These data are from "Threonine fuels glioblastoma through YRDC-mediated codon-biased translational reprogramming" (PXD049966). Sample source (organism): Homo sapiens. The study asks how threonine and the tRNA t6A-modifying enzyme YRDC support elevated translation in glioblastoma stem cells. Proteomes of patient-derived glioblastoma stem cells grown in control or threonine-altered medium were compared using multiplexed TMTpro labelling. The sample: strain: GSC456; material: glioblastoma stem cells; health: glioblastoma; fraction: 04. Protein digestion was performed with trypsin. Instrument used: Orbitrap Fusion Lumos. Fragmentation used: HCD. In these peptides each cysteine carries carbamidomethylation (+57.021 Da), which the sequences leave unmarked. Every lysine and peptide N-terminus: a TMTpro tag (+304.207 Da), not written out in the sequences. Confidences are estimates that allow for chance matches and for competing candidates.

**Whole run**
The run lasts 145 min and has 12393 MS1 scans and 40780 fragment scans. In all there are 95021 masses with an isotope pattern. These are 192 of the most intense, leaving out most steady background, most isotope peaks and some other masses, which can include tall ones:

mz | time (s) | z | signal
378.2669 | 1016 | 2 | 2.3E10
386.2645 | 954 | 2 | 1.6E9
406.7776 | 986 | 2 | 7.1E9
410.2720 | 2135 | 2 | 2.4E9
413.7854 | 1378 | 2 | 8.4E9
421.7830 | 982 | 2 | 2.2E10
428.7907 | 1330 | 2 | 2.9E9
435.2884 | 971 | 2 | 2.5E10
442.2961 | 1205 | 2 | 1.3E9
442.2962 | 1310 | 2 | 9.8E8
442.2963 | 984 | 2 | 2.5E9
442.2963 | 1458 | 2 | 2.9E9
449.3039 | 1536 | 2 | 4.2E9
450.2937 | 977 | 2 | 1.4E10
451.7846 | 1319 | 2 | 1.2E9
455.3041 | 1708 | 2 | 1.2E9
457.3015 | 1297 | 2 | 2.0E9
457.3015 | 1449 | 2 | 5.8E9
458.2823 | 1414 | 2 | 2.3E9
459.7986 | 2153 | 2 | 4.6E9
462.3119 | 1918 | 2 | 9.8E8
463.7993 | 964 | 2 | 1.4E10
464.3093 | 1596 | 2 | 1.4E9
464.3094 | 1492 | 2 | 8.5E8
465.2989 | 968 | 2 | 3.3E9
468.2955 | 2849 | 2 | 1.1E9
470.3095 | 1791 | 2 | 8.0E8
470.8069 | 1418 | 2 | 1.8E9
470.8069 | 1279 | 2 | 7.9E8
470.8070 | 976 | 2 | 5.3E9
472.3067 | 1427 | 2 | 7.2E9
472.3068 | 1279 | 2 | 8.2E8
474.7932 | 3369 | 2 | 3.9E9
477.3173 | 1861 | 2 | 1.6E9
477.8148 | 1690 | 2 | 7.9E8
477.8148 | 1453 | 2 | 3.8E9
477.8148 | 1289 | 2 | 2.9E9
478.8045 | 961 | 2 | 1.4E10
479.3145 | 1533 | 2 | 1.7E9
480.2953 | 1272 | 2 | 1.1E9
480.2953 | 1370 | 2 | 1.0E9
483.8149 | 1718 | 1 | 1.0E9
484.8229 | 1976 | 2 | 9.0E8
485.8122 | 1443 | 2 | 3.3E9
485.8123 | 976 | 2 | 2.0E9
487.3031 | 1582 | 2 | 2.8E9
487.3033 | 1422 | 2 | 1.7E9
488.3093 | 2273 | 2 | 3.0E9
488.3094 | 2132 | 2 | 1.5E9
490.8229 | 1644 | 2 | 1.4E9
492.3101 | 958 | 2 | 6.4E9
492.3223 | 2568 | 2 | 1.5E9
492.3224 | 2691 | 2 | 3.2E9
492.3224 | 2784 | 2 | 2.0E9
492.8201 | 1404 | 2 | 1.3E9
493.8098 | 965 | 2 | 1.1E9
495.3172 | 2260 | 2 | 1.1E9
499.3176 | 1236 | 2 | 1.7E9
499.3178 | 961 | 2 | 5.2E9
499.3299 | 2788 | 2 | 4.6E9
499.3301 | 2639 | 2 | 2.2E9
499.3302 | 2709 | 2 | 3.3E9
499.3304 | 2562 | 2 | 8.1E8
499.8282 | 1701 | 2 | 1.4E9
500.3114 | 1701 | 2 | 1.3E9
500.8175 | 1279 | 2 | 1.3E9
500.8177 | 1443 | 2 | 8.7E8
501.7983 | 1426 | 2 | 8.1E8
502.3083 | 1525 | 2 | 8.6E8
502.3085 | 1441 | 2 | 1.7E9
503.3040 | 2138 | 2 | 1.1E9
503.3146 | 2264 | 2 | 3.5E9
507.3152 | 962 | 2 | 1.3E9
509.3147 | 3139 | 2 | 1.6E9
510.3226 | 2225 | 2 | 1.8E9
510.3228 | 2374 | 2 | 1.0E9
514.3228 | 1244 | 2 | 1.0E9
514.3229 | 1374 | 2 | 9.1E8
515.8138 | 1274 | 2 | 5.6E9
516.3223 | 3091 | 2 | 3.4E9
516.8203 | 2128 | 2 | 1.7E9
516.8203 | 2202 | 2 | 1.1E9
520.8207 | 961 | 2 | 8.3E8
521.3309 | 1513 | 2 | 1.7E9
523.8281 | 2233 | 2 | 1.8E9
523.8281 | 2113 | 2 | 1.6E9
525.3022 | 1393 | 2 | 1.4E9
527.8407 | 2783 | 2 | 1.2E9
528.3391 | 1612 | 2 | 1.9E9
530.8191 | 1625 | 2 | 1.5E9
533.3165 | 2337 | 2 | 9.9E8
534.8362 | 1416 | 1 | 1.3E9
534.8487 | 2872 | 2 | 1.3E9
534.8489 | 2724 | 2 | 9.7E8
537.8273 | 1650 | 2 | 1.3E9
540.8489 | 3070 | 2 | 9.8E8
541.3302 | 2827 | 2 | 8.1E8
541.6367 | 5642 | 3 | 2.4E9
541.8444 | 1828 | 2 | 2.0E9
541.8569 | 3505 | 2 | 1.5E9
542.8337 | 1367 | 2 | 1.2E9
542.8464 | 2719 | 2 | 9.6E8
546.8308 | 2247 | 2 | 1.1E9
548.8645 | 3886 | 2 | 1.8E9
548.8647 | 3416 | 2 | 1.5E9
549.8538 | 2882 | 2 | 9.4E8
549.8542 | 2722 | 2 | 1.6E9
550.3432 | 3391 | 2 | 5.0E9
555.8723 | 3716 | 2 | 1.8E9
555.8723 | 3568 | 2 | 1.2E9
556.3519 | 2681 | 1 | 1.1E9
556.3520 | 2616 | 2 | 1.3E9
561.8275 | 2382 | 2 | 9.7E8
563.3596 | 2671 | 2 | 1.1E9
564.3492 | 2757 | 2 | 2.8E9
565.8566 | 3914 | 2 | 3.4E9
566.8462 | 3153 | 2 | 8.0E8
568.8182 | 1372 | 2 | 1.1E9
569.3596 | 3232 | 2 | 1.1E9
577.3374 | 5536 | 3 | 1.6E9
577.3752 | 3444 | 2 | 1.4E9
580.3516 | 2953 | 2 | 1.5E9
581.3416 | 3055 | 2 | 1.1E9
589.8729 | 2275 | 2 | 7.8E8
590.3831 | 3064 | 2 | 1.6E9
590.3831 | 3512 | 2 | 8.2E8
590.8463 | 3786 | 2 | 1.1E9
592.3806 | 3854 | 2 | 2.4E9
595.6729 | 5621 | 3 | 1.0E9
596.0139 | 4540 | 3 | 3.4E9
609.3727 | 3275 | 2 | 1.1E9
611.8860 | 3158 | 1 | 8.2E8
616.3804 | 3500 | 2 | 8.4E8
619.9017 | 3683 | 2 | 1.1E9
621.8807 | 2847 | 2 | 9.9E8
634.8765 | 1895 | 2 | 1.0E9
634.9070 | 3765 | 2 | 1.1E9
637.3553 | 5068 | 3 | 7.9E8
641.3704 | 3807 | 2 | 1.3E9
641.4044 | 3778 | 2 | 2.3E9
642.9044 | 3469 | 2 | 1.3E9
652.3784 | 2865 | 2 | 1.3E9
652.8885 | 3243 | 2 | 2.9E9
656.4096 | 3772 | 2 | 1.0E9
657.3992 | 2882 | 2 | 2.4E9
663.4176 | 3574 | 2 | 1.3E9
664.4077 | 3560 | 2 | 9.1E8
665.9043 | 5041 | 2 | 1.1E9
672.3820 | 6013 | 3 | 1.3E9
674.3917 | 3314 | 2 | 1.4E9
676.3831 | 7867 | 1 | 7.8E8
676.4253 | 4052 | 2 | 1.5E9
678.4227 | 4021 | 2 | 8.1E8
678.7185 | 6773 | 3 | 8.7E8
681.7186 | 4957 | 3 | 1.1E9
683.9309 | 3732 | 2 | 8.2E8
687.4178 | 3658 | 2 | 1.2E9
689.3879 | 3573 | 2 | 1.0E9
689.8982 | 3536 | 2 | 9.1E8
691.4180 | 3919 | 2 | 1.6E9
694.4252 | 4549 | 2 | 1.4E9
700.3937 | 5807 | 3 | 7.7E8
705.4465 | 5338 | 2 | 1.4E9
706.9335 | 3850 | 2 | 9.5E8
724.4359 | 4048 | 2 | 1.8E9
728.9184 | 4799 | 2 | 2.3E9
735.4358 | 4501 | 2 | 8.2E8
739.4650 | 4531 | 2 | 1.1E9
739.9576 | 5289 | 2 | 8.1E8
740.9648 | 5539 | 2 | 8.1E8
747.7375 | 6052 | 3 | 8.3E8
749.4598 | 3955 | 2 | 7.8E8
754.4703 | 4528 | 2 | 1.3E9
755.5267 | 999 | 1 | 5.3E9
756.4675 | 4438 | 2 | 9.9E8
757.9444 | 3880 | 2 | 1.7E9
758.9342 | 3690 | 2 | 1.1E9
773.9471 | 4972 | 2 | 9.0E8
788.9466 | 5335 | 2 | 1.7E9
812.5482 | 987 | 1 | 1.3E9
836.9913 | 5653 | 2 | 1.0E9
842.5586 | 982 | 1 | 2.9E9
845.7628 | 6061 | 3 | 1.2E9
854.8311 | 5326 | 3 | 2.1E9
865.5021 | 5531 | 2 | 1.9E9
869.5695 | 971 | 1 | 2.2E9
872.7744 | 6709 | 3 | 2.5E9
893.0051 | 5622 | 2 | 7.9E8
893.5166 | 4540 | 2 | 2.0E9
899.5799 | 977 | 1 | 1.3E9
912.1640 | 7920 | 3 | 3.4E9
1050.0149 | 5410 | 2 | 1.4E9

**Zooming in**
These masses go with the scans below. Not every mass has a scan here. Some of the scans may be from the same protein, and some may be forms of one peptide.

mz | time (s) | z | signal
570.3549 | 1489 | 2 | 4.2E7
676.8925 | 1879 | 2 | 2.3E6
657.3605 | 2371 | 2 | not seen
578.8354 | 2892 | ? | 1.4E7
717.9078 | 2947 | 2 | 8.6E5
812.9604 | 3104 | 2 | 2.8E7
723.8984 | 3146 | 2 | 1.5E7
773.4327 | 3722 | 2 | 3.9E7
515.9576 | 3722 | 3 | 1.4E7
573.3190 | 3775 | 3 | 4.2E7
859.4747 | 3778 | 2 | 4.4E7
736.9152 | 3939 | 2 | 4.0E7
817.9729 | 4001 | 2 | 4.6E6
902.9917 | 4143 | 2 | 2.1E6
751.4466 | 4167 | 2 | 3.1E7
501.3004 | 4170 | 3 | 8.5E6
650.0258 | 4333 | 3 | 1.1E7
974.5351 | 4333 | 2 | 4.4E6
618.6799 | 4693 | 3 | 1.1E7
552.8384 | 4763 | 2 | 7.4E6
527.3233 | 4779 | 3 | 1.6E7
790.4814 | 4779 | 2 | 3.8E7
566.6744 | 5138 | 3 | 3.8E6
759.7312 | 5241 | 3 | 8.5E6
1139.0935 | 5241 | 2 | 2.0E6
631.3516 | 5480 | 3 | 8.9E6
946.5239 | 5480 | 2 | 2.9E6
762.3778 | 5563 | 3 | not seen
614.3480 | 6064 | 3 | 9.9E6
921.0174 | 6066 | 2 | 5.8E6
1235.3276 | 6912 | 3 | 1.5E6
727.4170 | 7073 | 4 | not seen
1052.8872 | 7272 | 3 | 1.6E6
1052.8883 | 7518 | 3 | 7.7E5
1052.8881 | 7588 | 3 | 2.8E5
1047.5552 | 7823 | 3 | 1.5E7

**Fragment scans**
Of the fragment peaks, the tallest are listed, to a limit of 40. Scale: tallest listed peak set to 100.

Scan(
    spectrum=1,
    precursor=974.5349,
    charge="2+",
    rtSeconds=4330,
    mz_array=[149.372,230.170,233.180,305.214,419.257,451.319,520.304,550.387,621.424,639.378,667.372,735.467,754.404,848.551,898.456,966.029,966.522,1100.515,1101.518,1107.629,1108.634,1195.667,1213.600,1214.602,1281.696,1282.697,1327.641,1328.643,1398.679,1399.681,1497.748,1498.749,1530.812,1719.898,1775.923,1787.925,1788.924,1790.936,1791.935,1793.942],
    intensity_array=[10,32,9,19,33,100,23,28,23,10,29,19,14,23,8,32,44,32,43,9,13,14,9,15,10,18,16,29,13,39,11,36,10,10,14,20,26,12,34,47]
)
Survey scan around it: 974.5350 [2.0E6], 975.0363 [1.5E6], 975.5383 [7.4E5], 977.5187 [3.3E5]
Labelled peaks: 451.319 = y(1); 550.387 = y(2); 621.424 = y(3); 735.467 = y(4); 848.551 = y(5); 1107.629 = y(8); 1281.696 = y(10); 419.257 = b(1); 520.304 = b(2); 667.372 = b(3); 754.404 = b(4); 898.456 = b(6); 1100.515 = b(8); 1213.600 = b(9); 1327.641 = b(10); 1398.679 = b(11); 1497.748 = b(12); 639.378 = a(3); 966.029 = prec-NH3(2+); 305.214 = whole tag; 966.522 = prec-NH3(2+)+i; 1101.518 = b(8)+i
Proposed peptide: NTFSSGSDLNAVK, near certain

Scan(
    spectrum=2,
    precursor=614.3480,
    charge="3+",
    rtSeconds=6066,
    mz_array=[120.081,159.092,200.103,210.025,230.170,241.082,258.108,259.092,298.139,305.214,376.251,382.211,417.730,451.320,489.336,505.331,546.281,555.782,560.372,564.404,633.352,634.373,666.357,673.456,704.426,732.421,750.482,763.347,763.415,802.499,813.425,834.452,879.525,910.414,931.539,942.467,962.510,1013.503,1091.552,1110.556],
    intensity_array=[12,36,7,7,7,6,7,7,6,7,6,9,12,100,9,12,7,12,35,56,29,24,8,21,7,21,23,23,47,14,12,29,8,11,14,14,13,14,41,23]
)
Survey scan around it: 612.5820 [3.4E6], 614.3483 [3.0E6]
Labelled peaks: 451.320 = y(1); 564.404 = y(2); 750.482 = y(3); 879.525 = y(4); 505.331 = b(2); 634.373 = b(3); 763.415 = b(4); 834.452 = b(5); 962.510 = b(6); 1091.552 = b(7); 200.103 = AQ internal; 241.082 = EE-H2O internal; 258.108 = QE internal; 259.092 = EE internal; 159.092 = immonium W; 305.214 = whole tag
Proposed peptide: SLEEAQEWLK, near certain

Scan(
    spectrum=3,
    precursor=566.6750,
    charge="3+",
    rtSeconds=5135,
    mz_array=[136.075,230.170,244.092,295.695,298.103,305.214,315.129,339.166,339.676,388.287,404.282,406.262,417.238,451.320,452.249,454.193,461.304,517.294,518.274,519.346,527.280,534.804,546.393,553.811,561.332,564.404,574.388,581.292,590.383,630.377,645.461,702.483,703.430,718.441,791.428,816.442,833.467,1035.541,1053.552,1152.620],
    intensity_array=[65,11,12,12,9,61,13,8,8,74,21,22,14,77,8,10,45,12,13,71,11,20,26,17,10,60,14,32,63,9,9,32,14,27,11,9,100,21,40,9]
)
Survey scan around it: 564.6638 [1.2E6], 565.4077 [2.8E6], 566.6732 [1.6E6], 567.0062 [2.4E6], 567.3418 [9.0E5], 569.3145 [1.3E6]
Labelled peaks: nothing assigned
Proposed peptide: no reliable match

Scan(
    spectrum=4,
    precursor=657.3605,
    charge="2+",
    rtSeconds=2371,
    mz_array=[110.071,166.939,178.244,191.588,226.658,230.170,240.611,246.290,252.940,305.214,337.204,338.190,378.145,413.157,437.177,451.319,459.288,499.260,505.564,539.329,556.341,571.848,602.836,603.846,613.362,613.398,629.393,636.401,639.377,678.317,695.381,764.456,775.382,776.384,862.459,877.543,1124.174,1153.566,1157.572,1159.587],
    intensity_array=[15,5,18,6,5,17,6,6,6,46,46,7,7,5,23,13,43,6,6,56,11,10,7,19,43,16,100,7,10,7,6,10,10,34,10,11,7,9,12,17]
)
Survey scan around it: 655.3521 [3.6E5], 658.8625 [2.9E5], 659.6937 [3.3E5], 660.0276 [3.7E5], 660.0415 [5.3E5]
Labelled peaks: nothing assigned
Proposed peptide: no reliable match

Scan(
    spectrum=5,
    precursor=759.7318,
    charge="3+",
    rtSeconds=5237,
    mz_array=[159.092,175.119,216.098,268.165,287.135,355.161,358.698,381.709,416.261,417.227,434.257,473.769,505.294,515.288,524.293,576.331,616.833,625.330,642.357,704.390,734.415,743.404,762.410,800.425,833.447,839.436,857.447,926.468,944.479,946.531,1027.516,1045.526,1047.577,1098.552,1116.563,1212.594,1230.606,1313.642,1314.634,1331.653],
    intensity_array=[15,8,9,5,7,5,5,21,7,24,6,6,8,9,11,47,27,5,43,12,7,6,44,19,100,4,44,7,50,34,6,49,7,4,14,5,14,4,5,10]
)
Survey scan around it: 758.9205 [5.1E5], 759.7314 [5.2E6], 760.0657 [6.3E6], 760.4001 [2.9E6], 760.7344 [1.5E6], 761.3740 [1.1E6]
Labelled peaks: 175.119 = y(1); 416.261 = y(3); 642.357 = y(5); 743.404 = y(6); 800.425 = y(7); 857.447 = y(8); 944.479 = y(9); 1045.526 = y(10); 1116.563 = y(11); 1230.606 = y(12); 1331.653 = y(13); 434.257 = b(1); 505.294 = b(2); 576.331 = b(3); 762.410 = b(4); 833.447 = b(5); 946.531 = b(6); 1047.577 = b(7); 625.330 = y(5)-NH3; 839.436 = y(8)-H2O; 926.468 = y(9)-H2O; 1027.516 = y(10)-H2O; 1098.552 = y(11)-H2O; 1212.594 = y(12)-H2O; 1313.642 = y(13)-H2O; 1314.634 = y(13)-NH3; 734.415 = a(4); 216.098 = TN internal; 287.135 = TNA internal; 355.161 = PEQ internal; 159.092 = immonium W
Proposed peptide: EAAWAITNATSGGTPEQIR, near certain

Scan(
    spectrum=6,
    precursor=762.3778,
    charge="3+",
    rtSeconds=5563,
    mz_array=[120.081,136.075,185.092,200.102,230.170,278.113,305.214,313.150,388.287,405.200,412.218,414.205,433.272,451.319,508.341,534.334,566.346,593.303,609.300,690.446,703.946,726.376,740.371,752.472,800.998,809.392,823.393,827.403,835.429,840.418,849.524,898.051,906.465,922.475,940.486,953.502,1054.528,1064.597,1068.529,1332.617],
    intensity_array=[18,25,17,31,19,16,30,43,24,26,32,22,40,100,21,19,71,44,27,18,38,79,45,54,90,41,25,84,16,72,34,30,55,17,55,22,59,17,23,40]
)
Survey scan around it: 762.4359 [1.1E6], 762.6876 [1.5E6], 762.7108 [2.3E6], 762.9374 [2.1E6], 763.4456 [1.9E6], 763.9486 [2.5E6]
Labelled peaks: 451.319 = y(1); 566.346 = y(2); 726.376 = y(3); 840.418 = y(4); 953.502 = y(5); 1068.529 = y(6); 433.272 = b(1); 593.303 = b(2); 740.371 = b(3); 827.403 = b(4); 940.486 = b(5); 1054.528 = b(6); 1332.617 = b(8); 823.393 = y(4)-NH3; 809.392 = b(4)-H2O; 922.475 = b(5)-H2O; 278.113 = NY internal; 120.081 = immonium F; 136.075 = immonium Y; 305.214 = whole tag
Proposed peptide: QCFSLNYDLNCDK, near certain

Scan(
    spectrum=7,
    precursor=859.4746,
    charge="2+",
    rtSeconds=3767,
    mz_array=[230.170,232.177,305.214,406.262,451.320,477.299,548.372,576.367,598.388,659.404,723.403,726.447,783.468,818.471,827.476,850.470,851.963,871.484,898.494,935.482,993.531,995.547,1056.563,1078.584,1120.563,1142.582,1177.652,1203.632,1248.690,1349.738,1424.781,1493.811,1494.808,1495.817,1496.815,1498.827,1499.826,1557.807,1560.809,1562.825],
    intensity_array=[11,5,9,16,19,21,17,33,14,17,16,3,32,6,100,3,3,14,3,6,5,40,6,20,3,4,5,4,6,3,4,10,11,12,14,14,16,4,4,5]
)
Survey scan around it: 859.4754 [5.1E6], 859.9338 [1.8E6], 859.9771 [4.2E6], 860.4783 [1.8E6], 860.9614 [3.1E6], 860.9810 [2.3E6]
Labelled peaks: 451.320 = y(1); 598.388 = y(2); 726.447 = y(3); 783.468 = y(4); 898.494 = y(5); 995.547 = y(6); 1142.582 = y(7); 406.262 = b(1); 477.299 = b(2); 576.367 = b(3); 723.403 = b(4); 935.482 = b(6); 1120.563 = b(8); 1078.584 = y(7)-CH4SO; 1177.652 = y(8)-CH4SO; 1248.690 = y(9)-CH4SO; 659.404 = b(4)-CH4SO; 871.484 = b(6)-CH4SO; 1056.563 = b(8)-CH4SO; 1203.632 = b(9)-CH4SO; 548.372 = a(3); 827.476 = prec-CH4SO(2+); 850.470 = prec-H2O(2+); 305.214 = whole tag
Proposed peptide: TAVM[Oxidation]PDGQFK, near certain

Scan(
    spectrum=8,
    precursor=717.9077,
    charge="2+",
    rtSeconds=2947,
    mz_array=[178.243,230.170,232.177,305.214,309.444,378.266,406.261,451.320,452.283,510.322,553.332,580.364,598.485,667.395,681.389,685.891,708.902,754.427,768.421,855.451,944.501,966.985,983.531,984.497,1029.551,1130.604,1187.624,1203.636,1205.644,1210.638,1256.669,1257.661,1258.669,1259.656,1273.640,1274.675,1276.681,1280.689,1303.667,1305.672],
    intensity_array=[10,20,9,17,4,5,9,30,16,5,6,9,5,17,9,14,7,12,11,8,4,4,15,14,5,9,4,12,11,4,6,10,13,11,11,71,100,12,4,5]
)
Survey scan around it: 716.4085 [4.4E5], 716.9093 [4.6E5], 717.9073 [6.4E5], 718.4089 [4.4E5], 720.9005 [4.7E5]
Labelled peaks: 451.320 = y(1); 580.364 = y(2); 667.395 = y(3); 1029.551 = y(6); 406.261 = b(1); 553.332 = b(2); 768.421 = b(4); 855.451 = b(5); 984.497 = b(6); 378.266 = a(1); 708.902 = prec-H2O(2+); 305.214 = whole tag
Proposed peptide: TFSQSEK, likely; or TFQSSEK, long shot
Two adjacent residues could be the other way round.

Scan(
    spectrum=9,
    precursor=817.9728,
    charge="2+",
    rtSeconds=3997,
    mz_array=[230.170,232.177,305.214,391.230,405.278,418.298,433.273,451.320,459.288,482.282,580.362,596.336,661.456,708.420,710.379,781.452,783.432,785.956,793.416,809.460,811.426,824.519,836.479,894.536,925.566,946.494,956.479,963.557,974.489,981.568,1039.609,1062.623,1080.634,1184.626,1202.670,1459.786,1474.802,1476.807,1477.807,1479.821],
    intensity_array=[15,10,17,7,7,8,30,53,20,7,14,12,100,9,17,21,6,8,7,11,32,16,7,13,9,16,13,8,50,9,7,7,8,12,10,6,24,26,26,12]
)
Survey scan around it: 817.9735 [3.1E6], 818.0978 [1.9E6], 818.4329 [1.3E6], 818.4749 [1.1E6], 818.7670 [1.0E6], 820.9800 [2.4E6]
Labelled peaks: 451.320 = y(1); 661.456 = y(3); 824.519 = y(4); 925.566 = y(5); 1039.609 = y(6); 1202.670 = y(7); 433.273 = b(1); 596.336 = b(2); 710.379 = b(3); 811.426 = b(4); 974.489 = b(5); 1184.626 = b(7); 793.416 = b(4)-H2O; 956.479 = b(5)-H2O; 405.278 = a(1); 783.432 = a(4); 946.494 = a(5); 809.460 = prec-NH3(2+); 305.214 = whole tag
Proposed peptide: QYNTYPIK, near certain

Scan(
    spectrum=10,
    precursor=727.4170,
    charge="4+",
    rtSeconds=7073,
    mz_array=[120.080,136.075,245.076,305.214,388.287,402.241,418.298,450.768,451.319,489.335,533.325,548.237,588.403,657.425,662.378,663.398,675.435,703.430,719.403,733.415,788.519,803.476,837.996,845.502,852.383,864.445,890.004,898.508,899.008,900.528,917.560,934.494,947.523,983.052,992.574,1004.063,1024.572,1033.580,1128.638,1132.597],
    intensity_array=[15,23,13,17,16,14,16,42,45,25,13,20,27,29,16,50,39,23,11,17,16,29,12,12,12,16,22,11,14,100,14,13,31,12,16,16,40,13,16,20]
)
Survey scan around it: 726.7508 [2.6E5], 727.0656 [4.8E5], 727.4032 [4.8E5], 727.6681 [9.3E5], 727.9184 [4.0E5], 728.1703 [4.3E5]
Labelled peaks: 803.476 = y(7); 402.241 = y(7)(2+); 900.528 = y(8); 450.768 = y(8)(2+); 1128.638 = y(10); 837.996 = y(12)(2+); 418.298 = b(1); 489.335 = b(2); 588.403 = b(3); 675.435 = b(4); 788.519 = b(5); 917.560 = b(6); 890.004 = b(11)(2+); 947.523 = b(12)(2+); 1004.063 = b(13)(2+); 657.425 = b(4)-H2O; 245.076 = ED internal; 662.378 = NKD internal; 733.415 = ANKD internal; 136.075 = immonium Y; 305.214 = whole tag
Proposed peptide: IAVSIEDEANKDLPPAALLYR, near certain

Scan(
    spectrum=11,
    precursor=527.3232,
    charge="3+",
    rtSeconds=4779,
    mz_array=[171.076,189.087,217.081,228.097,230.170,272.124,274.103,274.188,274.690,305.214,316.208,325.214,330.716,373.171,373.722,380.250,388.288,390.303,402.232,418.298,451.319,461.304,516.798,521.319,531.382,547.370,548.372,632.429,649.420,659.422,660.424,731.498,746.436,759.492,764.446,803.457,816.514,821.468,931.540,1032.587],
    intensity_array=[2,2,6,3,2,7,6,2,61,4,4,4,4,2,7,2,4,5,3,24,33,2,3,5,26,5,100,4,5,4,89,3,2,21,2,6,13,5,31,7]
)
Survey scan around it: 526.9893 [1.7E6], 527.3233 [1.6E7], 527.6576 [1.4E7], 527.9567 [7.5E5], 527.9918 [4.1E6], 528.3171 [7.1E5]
Labelled peaks: 451.319 = y(1); 548.372 = y(2); 274.690 = y(2)(2+); 649.420 = y(3); 325.214 = y(3)(2+); 764.446 = y(4); 821.468 = y(5); 418.298 = b(1); 531.382 = b(2); 660.424 = b(3); 759.492 = b(4); 816.514 = b(5); 931.540 = b(6); 1032.587 = b(7); 316.208 = y(3)-H2O(2+); 746.436 = y(4)-H2O; 373.722 = y(4)-H2O(2+); 803.457 = y(5)-H2O; 402.232 = y(5)-H2O(2+); 390.303 = a(1); 632.429 = a(3); 731.498 = a(4); 521.319 = prec-H2O(3+); 189.087 = DT-CO internal; 217.081 = DT internal; 272.124 = VGD internal; 274.103 = GDT internal; 373.171 = VGDT internal; 305.214 = whole tag
Proposed peptide: IIEVGDTPK, near certain

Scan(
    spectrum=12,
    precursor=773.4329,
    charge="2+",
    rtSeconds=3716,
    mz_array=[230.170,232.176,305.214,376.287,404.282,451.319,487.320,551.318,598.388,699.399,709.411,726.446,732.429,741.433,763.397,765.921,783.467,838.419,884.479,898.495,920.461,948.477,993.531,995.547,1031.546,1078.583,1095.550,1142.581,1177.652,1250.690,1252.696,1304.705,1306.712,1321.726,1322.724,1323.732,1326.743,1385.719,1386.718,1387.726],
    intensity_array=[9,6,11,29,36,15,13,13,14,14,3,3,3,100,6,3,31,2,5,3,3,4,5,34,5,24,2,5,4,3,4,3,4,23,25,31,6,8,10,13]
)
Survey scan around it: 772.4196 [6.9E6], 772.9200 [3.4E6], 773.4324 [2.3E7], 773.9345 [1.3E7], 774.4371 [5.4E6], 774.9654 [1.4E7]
Against scan 7, the neutral mass is about 172.08 Da lighter. Recurring here: scan 7's y(1), y(2), y(3), y(4), y(5), y(6) and y(7). Moved by the same mass: that scan's b(3) to 404.282 (b(1) here), b(4) to 551.318 (b(2) here), b(6) to 763.397 (b(4) here), b(8) to 948.477 (b(6) here).
Labelled peaks: 451.319 = y(1); 598.388 = y(2); 726.446 = y(3); 783.467 = y(4); 898.495 = y(5); 995.547 = y(6); 1142.581 = y(7); 404.282 = b(1); 551.318 = b(2); 763.397 = b(4); 948.477 = b(6); 1095.550 = b(7); 1078.583 = y(7)-CH4SO; 487.320 = b(2)-CH4SO; 699.399 = b(4)-CH4SO; 884.479 = b(6)-CH4SO; 1031.546 = b(7)-CH4SO; 376.287 = a(1); 741.433 = prec-CH4SO(2+); 305.214 = whole tag
Proposed peptide: VM[Oxidation]PDGQFK, near certain

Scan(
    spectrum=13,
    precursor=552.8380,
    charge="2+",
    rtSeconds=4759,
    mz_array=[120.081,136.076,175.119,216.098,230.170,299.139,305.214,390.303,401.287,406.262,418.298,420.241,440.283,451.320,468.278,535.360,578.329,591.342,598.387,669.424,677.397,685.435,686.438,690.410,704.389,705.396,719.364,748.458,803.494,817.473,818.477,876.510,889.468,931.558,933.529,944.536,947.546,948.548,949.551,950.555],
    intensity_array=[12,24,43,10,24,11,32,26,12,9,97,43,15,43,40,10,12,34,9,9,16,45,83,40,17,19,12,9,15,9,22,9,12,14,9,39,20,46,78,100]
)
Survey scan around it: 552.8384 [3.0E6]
Labelled peaks: nothing assigned
Proposed peptide: no confident match

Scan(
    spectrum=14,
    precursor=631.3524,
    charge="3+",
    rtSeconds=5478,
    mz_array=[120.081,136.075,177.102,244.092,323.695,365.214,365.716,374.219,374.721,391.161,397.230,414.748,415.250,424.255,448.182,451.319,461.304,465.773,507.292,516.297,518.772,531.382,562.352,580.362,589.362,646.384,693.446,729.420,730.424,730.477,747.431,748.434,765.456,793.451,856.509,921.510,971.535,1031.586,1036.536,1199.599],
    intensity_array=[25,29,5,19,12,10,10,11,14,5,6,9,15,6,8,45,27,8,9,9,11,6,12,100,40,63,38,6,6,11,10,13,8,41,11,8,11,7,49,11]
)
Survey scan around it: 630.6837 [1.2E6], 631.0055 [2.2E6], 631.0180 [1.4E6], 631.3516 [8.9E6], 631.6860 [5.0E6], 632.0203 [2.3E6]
Labelled peaks: 451.319 = y(1); 580.362 = y(2); 693.446 = y(3); 856.509 = y(4); 971.535 = y(5); 461.304 = b(2); 589.362 = b(3); 646.384 = b(4); 793.451 = b(5); 921.510 = b(6); 1036.536 = b(7); 1199.599 = b(8); 562.352 = y(2)-H2O; 765.456 = a(5); 244.092 = QD internal; 391.161 = FQD internal; 448.182 = GFQD internal; 120.081 = immonium F; 136.075 = immonium Y
Proposed peptide: GVQGFQDYIEK, near certain

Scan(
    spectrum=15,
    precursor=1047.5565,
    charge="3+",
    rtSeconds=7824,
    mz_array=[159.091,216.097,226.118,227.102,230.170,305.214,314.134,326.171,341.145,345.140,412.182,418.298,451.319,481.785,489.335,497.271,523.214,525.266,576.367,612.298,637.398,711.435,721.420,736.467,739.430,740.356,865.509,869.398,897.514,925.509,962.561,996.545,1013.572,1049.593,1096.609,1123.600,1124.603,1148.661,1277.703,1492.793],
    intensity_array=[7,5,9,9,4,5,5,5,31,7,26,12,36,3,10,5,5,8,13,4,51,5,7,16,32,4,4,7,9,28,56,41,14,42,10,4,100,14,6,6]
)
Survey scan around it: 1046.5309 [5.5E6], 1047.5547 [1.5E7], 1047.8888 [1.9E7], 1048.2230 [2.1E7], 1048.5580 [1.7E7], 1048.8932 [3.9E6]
Labelled peaks: 451.319 = y(1); 637.398 = y(2); 736.467 = y(3); 865.509 = y(4); 962.561 = y(5); 481.785 = y(5)(2+); 1049.593 = y(6); 1148.661 = y(7); 1277.703 = y(8); 1492.793 = y(10); 418.298 = b(1); 489.335 = b(2); 576.367 = b(3); 739.430 = b(4); 925.509 = b(5); 996.545 = b(6); 1124.603 = b(7); 721.420 = b(4)-H2O; 711.435 = a(4); 897.514 = a(5); 1096.609 = a(7); 216.097 = SQ internal; 226.118 = QP internal; 227.102 = PE internal; 314.134 = SPE internal; 326.171 = PEV internal; 341.145 = PQD internal; 345.140 = SQE internal; 412.182 = PQDA internal; 525.266 = PQDAL internal; 612.298 = PQDALS internal; 159.091 = immonium W; 305.214 = whole tag
Proposed peptide: LASYWAQPQDALSQEVSPEVWK, near certain

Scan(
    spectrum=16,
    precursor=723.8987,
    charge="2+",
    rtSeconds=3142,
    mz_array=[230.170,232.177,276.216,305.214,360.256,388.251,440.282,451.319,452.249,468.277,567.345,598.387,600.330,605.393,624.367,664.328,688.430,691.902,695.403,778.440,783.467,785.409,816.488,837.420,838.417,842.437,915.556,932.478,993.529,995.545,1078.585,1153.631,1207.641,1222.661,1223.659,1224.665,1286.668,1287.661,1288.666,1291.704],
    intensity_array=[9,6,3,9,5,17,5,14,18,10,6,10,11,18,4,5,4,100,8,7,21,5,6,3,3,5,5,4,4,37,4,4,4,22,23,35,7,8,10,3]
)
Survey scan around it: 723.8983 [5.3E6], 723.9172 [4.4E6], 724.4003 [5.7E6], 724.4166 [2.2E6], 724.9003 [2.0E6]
Against scan 12, this peptide measures about 99.07 Da lighter. The peaks in common include that scan's y(1), y(2), y(4) and y(6). Shifted by that mass: scan 12's b(2) to 452.249 (b(1) here), b(4) to 664.328 (b(3) here).
Labelled peaks: 451.319 = y(1); 598.387 = y(2); 783.467 = y(4); 995.545 = y(6); 452.249 = b(1); 664.328 = b(3); 600.330 = b(3)-CH4SO; 785.409 = b(5)-CH4SO; 932.478 = b(6)-CH4SO; 691.902 = prec-CH4SO(2+); 305.214 = whole tag
Proposed peptide: M[Oxidation]PDGQFK, very likely

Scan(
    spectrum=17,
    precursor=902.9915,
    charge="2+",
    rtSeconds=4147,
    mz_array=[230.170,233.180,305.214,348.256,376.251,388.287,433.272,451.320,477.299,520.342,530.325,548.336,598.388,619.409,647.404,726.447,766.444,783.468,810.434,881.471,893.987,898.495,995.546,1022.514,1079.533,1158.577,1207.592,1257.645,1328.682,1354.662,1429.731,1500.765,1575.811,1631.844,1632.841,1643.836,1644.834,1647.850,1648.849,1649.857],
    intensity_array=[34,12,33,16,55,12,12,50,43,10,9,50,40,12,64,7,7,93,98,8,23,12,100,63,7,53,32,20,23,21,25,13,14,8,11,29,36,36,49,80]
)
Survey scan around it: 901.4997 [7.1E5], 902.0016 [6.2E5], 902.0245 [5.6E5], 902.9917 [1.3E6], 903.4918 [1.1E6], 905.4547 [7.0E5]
Relative to scan 7, this peptide measures about 87.03 Da heavier. The peaks in common include that scan's y(1), y(2), y(3), y(4), y(5) and y(6). Shifted by that mass: that scan's b(4) to 810.434 (b(5) here), b(6) to 1022.514 (b(7) here), b(8) to 1207.592 (b(9) here).
Labelled peaks: 451.320 = y(1); 598.388 = y(2); 726.447 = y(3); 783.468 = y(4); 898.495 = y(5); 995.546 = y(6); 1158.577 = y(7); 1257.645 = y(8); 1328.682 = y(9); 1429.731 = y(10); 376.251 = b(1); 477.299 = b(2); 548.336 = b(3); 647.404 = b(4); 810.434 = b(5); 1022.514 = b(7); 1079.533 = b(8); 1207.592 = b(9); 1354.662 = b(10); 766.444 = y(4)-NH3; 881.471 = y(5)-NH3; 530.325 = b(3)-H2O; 348.256 = a(1); 520.342 = a(3); 619.409 = a(4); 893.987 = prec-H2O(2+); 305.214 = whole tag
Proposed peptide: ATAVM[Dioxidation]PDGQFK, very likely

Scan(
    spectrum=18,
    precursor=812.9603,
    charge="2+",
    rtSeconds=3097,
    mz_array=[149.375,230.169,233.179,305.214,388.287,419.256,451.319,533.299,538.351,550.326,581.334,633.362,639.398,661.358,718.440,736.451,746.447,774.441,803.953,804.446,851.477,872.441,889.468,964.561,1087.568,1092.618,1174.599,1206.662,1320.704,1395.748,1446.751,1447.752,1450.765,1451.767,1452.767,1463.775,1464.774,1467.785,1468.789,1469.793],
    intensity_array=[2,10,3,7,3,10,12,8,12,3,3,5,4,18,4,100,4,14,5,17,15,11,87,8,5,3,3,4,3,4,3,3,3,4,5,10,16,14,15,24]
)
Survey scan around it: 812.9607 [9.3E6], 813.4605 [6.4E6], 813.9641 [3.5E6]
Labelled peaks: 451.319 = y(1); 538.351 = y(2); 639.398 = y(3); 736.451 = y(4); 851.477 = y(5); 964.561 = y(6); 1092.618 = y(7); 1206.662 = y(8); 419.256 = b(1); 533.299 = b(2); 661.358 = b(3); 774.441 = b(4); 889.468 = b(5); 1087.568 = b(7); 1174.599 = b(8); 718.440 = y(4)-H2O; 872.441 = b(5)-NH3; 633.362 = a(3); 746.447 = a(4); 803.953 = prec-H2O(2+); 804.446 = prec-NH3(2+); 305.214 = whole tag
Proposed peptide: NNQLDPTSK, near certain

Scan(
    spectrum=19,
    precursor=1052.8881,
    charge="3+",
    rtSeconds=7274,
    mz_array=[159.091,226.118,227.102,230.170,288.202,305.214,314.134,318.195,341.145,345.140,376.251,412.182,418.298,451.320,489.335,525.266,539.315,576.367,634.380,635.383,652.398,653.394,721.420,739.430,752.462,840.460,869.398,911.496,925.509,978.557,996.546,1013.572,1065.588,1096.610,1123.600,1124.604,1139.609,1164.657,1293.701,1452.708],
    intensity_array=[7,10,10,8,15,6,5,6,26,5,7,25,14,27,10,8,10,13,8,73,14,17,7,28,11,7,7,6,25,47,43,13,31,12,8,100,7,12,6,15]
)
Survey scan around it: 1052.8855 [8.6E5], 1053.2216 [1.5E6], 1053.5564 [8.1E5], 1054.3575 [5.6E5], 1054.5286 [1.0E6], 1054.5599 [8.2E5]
Against scan 15, this peptide measures about 15.99 Da heavier. Recurring here: scan 15's b(1), b(2), b(3), b(4), b(5), b(6), b(7) and y(1). Moved by the same mass: that scan's y(2) to 653.394, y(3) to 752.462, y(5) to 978.557, y(6) to 1065.588, y(7) to 1164.657.
Labelled peaks: 451.320 = y(1); 653.394 = y(2); 752.462 = y(3); 978.557 = y(5); 1065.588 = y(6); 1164.657 = y(7); 1293.701 = y(8); 418.298 = b(1); 489.335 = b(2); 576.367 = b(3); 739.430 = b(4); 925.509 = b(5); 996.546 = b(6); 1124.604 = b(7); 635.383 = y(2)-H2O; 721.420 = b(4)-H2O; 1096.610 = a(7); 226.118 = QP internal; 227.102 = PE internal; 314.134 = SPE internal; 341.145 = PQD internal; 345.140 = SQE internal; 412.182 = PQDA internal; 525.266 = PQDAL internal; 159.091 = immonium W; 305.214 = whole tag
Proposed peptide: LASYWAQPQDALSQEVSPEVW[Oxidation]K, very likely

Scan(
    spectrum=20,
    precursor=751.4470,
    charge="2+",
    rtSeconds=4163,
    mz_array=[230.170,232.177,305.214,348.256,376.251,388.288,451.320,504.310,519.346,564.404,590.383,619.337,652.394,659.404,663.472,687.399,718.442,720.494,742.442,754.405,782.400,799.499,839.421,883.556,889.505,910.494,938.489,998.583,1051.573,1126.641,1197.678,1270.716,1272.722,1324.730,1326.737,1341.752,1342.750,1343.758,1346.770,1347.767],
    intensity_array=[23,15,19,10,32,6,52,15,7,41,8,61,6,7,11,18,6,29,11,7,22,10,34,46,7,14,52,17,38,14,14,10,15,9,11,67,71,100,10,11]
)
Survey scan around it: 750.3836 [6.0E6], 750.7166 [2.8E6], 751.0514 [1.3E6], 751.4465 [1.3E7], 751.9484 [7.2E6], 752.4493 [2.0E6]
Labelled peaks: 451.320 = y(1); 564.404 = y(2); 663.472 = y(3); 720.494 = y(4); 883.556 = y(5); 998.583 = y(6); 1126.641 = y(7); 376.251 = b(1); 504.310 = b(2); 619.337 = b(3); 782.400 = b(4); 839.421 = b(5); 938.489 = b(6); 1051.573 = b(7); 348.256 = a(1); 754.405 = a(4); 910.494 = a(6); 742.442 = prec-H2O(2+); 305.214 = whole tag
Proposed peptide: AQDYGVLK, near certain

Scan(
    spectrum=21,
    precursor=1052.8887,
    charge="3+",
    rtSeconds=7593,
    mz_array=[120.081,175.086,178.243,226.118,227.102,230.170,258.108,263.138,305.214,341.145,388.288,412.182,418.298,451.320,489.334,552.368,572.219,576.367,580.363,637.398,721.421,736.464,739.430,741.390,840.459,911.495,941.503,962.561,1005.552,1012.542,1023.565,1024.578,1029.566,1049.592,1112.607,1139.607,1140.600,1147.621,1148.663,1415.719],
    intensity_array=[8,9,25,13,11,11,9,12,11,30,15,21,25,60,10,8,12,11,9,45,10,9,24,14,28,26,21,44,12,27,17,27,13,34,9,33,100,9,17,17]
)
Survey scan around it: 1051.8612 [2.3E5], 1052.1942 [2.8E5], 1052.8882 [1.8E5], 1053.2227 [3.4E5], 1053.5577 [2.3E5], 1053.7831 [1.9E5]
Same precursor as scan 19, but 5 min later. A modification may sit on another residue here, which would move the fragments between the two sites. The peaks in common include scan 19's b(1), b(2), b(3), b(4) and y(1).
Labelled peaks: 451.320 = y(1); 637.398 = y(2); 736.464 = y(3); 962.561 = y(5); 1049.592 = y(6); 1148.663 = y(7); 418.298 = b(1); 489.334 = b(2); 576.367 = b(3); 739.430 = b(4); 941.503 = b(5); 1012.542 = b(6); 1140.600 = b(7); 721.421 = b(4)-H2O; 1112.607 = a(7); 226.118 = QP internal; 227.102 = PE internal; 258.108 = QE internal; 341.145 = PQD internal; 412.182 = PQDA internal; 305.214 = whole tag
Proposed peptide: LASYW[Oxidation]AQPQDALSQEVSPEVWK, very likely

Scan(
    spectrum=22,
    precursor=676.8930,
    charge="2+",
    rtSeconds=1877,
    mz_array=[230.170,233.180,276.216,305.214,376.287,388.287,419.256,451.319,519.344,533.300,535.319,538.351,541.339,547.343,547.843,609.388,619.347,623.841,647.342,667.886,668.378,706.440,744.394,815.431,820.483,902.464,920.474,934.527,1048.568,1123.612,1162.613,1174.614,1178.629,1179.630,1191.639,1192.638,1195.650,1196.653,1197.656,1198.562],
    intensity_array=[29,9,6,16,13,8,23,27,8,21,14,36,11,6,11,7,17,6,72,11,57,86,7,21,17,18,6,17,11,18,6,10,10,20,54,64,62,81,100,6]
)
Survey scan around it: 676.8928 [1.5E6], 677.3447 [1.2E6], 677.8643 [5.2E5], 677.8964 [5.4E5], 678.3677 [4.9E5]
Labelled peaks: 451.319 = y(1); 538.351 = y(2); 609.388 = y(3); 706.440 = y(4); 820.483 = y(5); 934.527 = y(6); 419.256 = b(1); 533.300 = b(2); 647.342 = b(3); 744.394 = b(4); 815.431 = b(5); 902.464 = b(6); 619.347 = a(3); 667.886 = prec-H2O(2+); 668.378 = prec-NH3(2+); 305.214 = whole tag
Proposed peptide: NNNPASK, near certain

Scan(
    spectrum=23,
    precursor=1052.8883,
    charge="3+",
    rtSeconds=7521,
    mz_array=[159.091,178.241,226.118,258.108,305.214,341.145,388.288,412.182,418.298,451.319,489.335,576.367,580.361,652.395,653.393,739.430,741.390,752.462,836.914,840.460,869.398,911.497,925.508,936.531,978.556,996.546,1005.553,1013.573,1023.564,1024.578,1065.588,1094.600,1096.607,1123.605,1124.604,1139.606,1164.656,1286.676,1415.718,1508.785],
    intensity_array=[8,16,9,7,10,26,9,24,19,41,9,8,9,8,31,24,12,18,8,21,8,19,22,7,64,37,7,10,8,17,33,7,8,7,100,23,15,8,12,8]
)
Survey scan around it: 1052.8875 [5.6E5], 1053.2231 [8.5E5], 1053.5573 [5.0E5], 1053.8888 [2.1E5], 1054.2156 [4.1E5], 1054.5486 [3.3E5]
The same precursor as scan 19, but 4 min later. Recurring here: that scan's b(6), b(7), y(1), y(2), y(3), y(5), y(6) and y(7).
Labelled peaks: 451.319 = y(1); 653.393 = y(2); 752.462 = y(3); 978.556 = y(5); 1065.588 = y(6); 1164.656 = y(7); 1508.785 = y(10); 418.298 = b(1); 489.335 = b(2); 576.367 = b(3); 739.430 = b(4); 925.508 = b(5); 996.546 = b(6); 1124.604 = b(7); 1096.607 = a(7); 226.118 = QP internal; 258.108 = QE internal; 341.145 = PQD internal; 412.182 = PQDA internal; 159.091 = immonium W; 305.214 = whole tag
Proposed peptide: LASYWAQPQDALSQEVSPEVW[Oxidation]K, very likely

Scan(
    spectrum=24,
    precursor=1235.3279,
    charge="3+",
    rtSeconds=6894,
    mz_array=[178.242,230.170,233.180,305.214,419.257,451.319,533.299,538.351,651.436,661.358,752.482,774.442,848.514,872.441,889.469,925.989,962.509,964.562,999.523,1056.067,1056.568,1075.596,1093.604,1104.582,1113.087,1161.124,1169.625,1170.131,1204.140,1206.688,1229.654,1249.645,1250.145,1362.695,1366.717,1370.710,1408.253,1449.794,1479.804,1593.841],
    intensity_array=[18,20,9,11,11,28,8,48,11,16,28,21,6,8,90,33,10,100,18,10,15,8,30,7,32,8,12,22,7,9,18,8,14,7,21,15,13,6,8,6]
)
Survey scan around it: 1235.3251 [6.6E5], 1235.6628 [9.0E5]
Compared with scan 18, the neutral mass is about 2079.06 Da heavier. Recurring here: that scan's b(1), b(2), b(3), b(4), b(5), y(1) and y(2).
Labelled peaks: 451.319 = y(1); 538.351 = y(2); 651.436 = y(3); 752.482 = y(4); 964.562 = y(6); 1093.604 = y(7); 1206.688 = y(8); 1366.717 = y(9); 1479.804 = y(10); 1593.841 = y(11); 1408.253 = y(19)(2+); 419.257 = b(1); 533.299 = b(2); 661.358 = b(3); 774.442 = b(4); 889.469 = b(5); 925.989 = b(11)(2+); 999.523 = b(12)(2+); 1056.067 = b(13)(2+); 1113.087 = b(14)(2+); 1169.625 = b(15)(2+); 1249.645 = b(16)(2+); 1370.710 = b(18)(2+); 1075.596 = y(7)-H2O; 872.441 = b(5)-NH3; 1104.582 = b(14)-NH3(2+); 1161.124 = b(15)-NH3(2+); 1229.654 = prec-NH3(3+); 962.509 = PTSKED internal; 305.214 = whole tag; 1056.568 = b(13)(2+)+i; 1170.131 = b(15)(2+)+i; 1250.145 = b(16)(2+)+i
Proposed peptide: NNQLDPTSKEDFLNICIEPDTISK, near certain

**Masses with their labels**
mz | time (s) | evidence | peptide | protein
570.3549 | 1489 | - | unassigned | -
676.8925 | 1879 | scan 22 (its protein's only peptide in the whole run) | NNNPASK | TENM3 (rests on one peptide)
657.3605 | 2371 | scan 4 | unassigned | -
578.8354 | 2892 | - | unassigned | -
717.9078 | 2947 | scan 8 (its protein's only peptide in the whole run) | TFSQSEK (uncertain) | TEX15, if the peptide is right (rests on one peptide)
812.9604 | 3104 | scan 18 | NNQLDPTSK | AGK
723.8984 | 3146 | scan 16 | M[Oxidation]PDGQFK | PRDX1
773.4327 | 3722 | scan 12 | VM[Oxidation]PDGQFK | PRDX1
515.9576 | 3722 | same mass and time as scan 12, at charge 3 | VM[Oxidation]PDGQFK | PRDX1
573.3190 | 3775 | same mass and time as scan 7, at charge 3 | TAVM[Oxidation]PDGQFK | PRDX1
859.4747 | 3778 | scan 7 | TAVM[Oxidation]PDGQFK | PRDX1
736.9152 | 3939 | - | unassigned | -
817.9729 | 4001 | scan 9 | QYNTYPIK | SEC61A1
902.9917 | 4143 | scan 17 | ATAVM[Dioxidation]PDGQFK | PRDX1
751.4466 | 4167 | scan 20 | AQDYGVLK | PRDX1
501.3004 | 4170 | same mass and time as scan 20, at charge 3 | AQDYGVLK | PRDX1
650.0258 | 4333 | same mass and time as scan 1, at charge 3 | NTFSSGSDLNAVK | ECHDC1
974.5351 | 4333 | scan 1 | NTFSSGSDLNAVK | ECHDC1
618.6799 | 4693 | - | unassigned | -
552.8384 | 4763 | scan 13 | unassigned | -
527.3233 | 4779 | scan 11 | IIEVGDTPK | SEC61A1 (or a close relative)
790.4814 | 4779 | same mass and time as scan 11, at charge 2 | IIEVGDTPK | SEC61A1 (or a close relative)
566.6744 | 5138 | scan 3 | unassigned | -
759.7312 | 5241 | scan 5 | EAAWAITNATSGGTPEQIR | KPNA6 (or a close relative)
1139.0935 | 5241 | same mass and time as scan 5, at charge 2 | EAAWAITNATSGGTPEQIR | KPNA6 (or a close relative)
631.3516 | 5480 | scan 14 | GVQGFQDYIEK | FAM120A
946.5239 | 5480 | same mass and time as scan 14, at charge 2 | GVQGFQDYIEK | FAM120A
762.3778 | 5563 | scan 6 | QCFSLNYDLNCDK | MFN2
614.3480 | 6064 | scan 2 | SLEEAQEWLK | ECHDC1
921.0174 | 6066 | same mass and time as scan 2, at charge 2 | SLEEAQEWLK | ECHDC1
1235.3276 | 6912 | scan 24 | NNQLDPTSKEDFLNICIEPDTISK | AGK
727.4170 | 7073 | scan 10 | IAVSIEDEANKDLPPAALLYR | FAM120A
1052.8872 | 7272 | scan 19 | LASYWAQPQDALSQEVSPEVW[Oxidation]K | AGK
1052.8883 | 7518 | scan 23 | LASYWAQPQDALSQEVSPEVW[Oxidation]K | AGK
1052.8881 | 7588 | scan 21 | LASYW[Oxidation]AQPQDALSQEVSPEVWK | AGK
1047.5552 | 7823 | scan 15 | LASYWAQPQDALSQEVSPEVWK | AGK

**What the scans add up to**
- Scans 1 and 2: 2 peptides of Ethylmalonyl-CoA decarboxylase (ECHDC1, Q9NTX5). These scans cover residues 109-121 and 241-250 of its 307 residues.
- Scans 7, 12, 16, 17 and 20: 5 peptides of Peroxiredoxin-1 (PRDX1, Q06830). These scans cover residues 17-27 and 113-120 of its 199 residues.
- Scans 9 and 11: 2 peptides of Protein transport protein Sec61 subunit alpha isoform 1 (SEC61A1, P61619). These scans cover residues 99-107 and 275-282 of its 476 residues. 1 of the peptides could also come from a close relative.
- Scans 10 and 14: 2 peptides of Constitutive coactivator of PPAR-gamma-like protein 1 (FAM120A, Q9NZB2). These scans cover residues 2-12 and 583-603 of its 1118 residues.
- Scans 15, 18, 19, 21, 23 and 24: 3 peptides of Acylglycerol kinase, mitochondrial (AGK, Q53H12). These scans cover residues 283-304 and 319-342 of its 422 residues.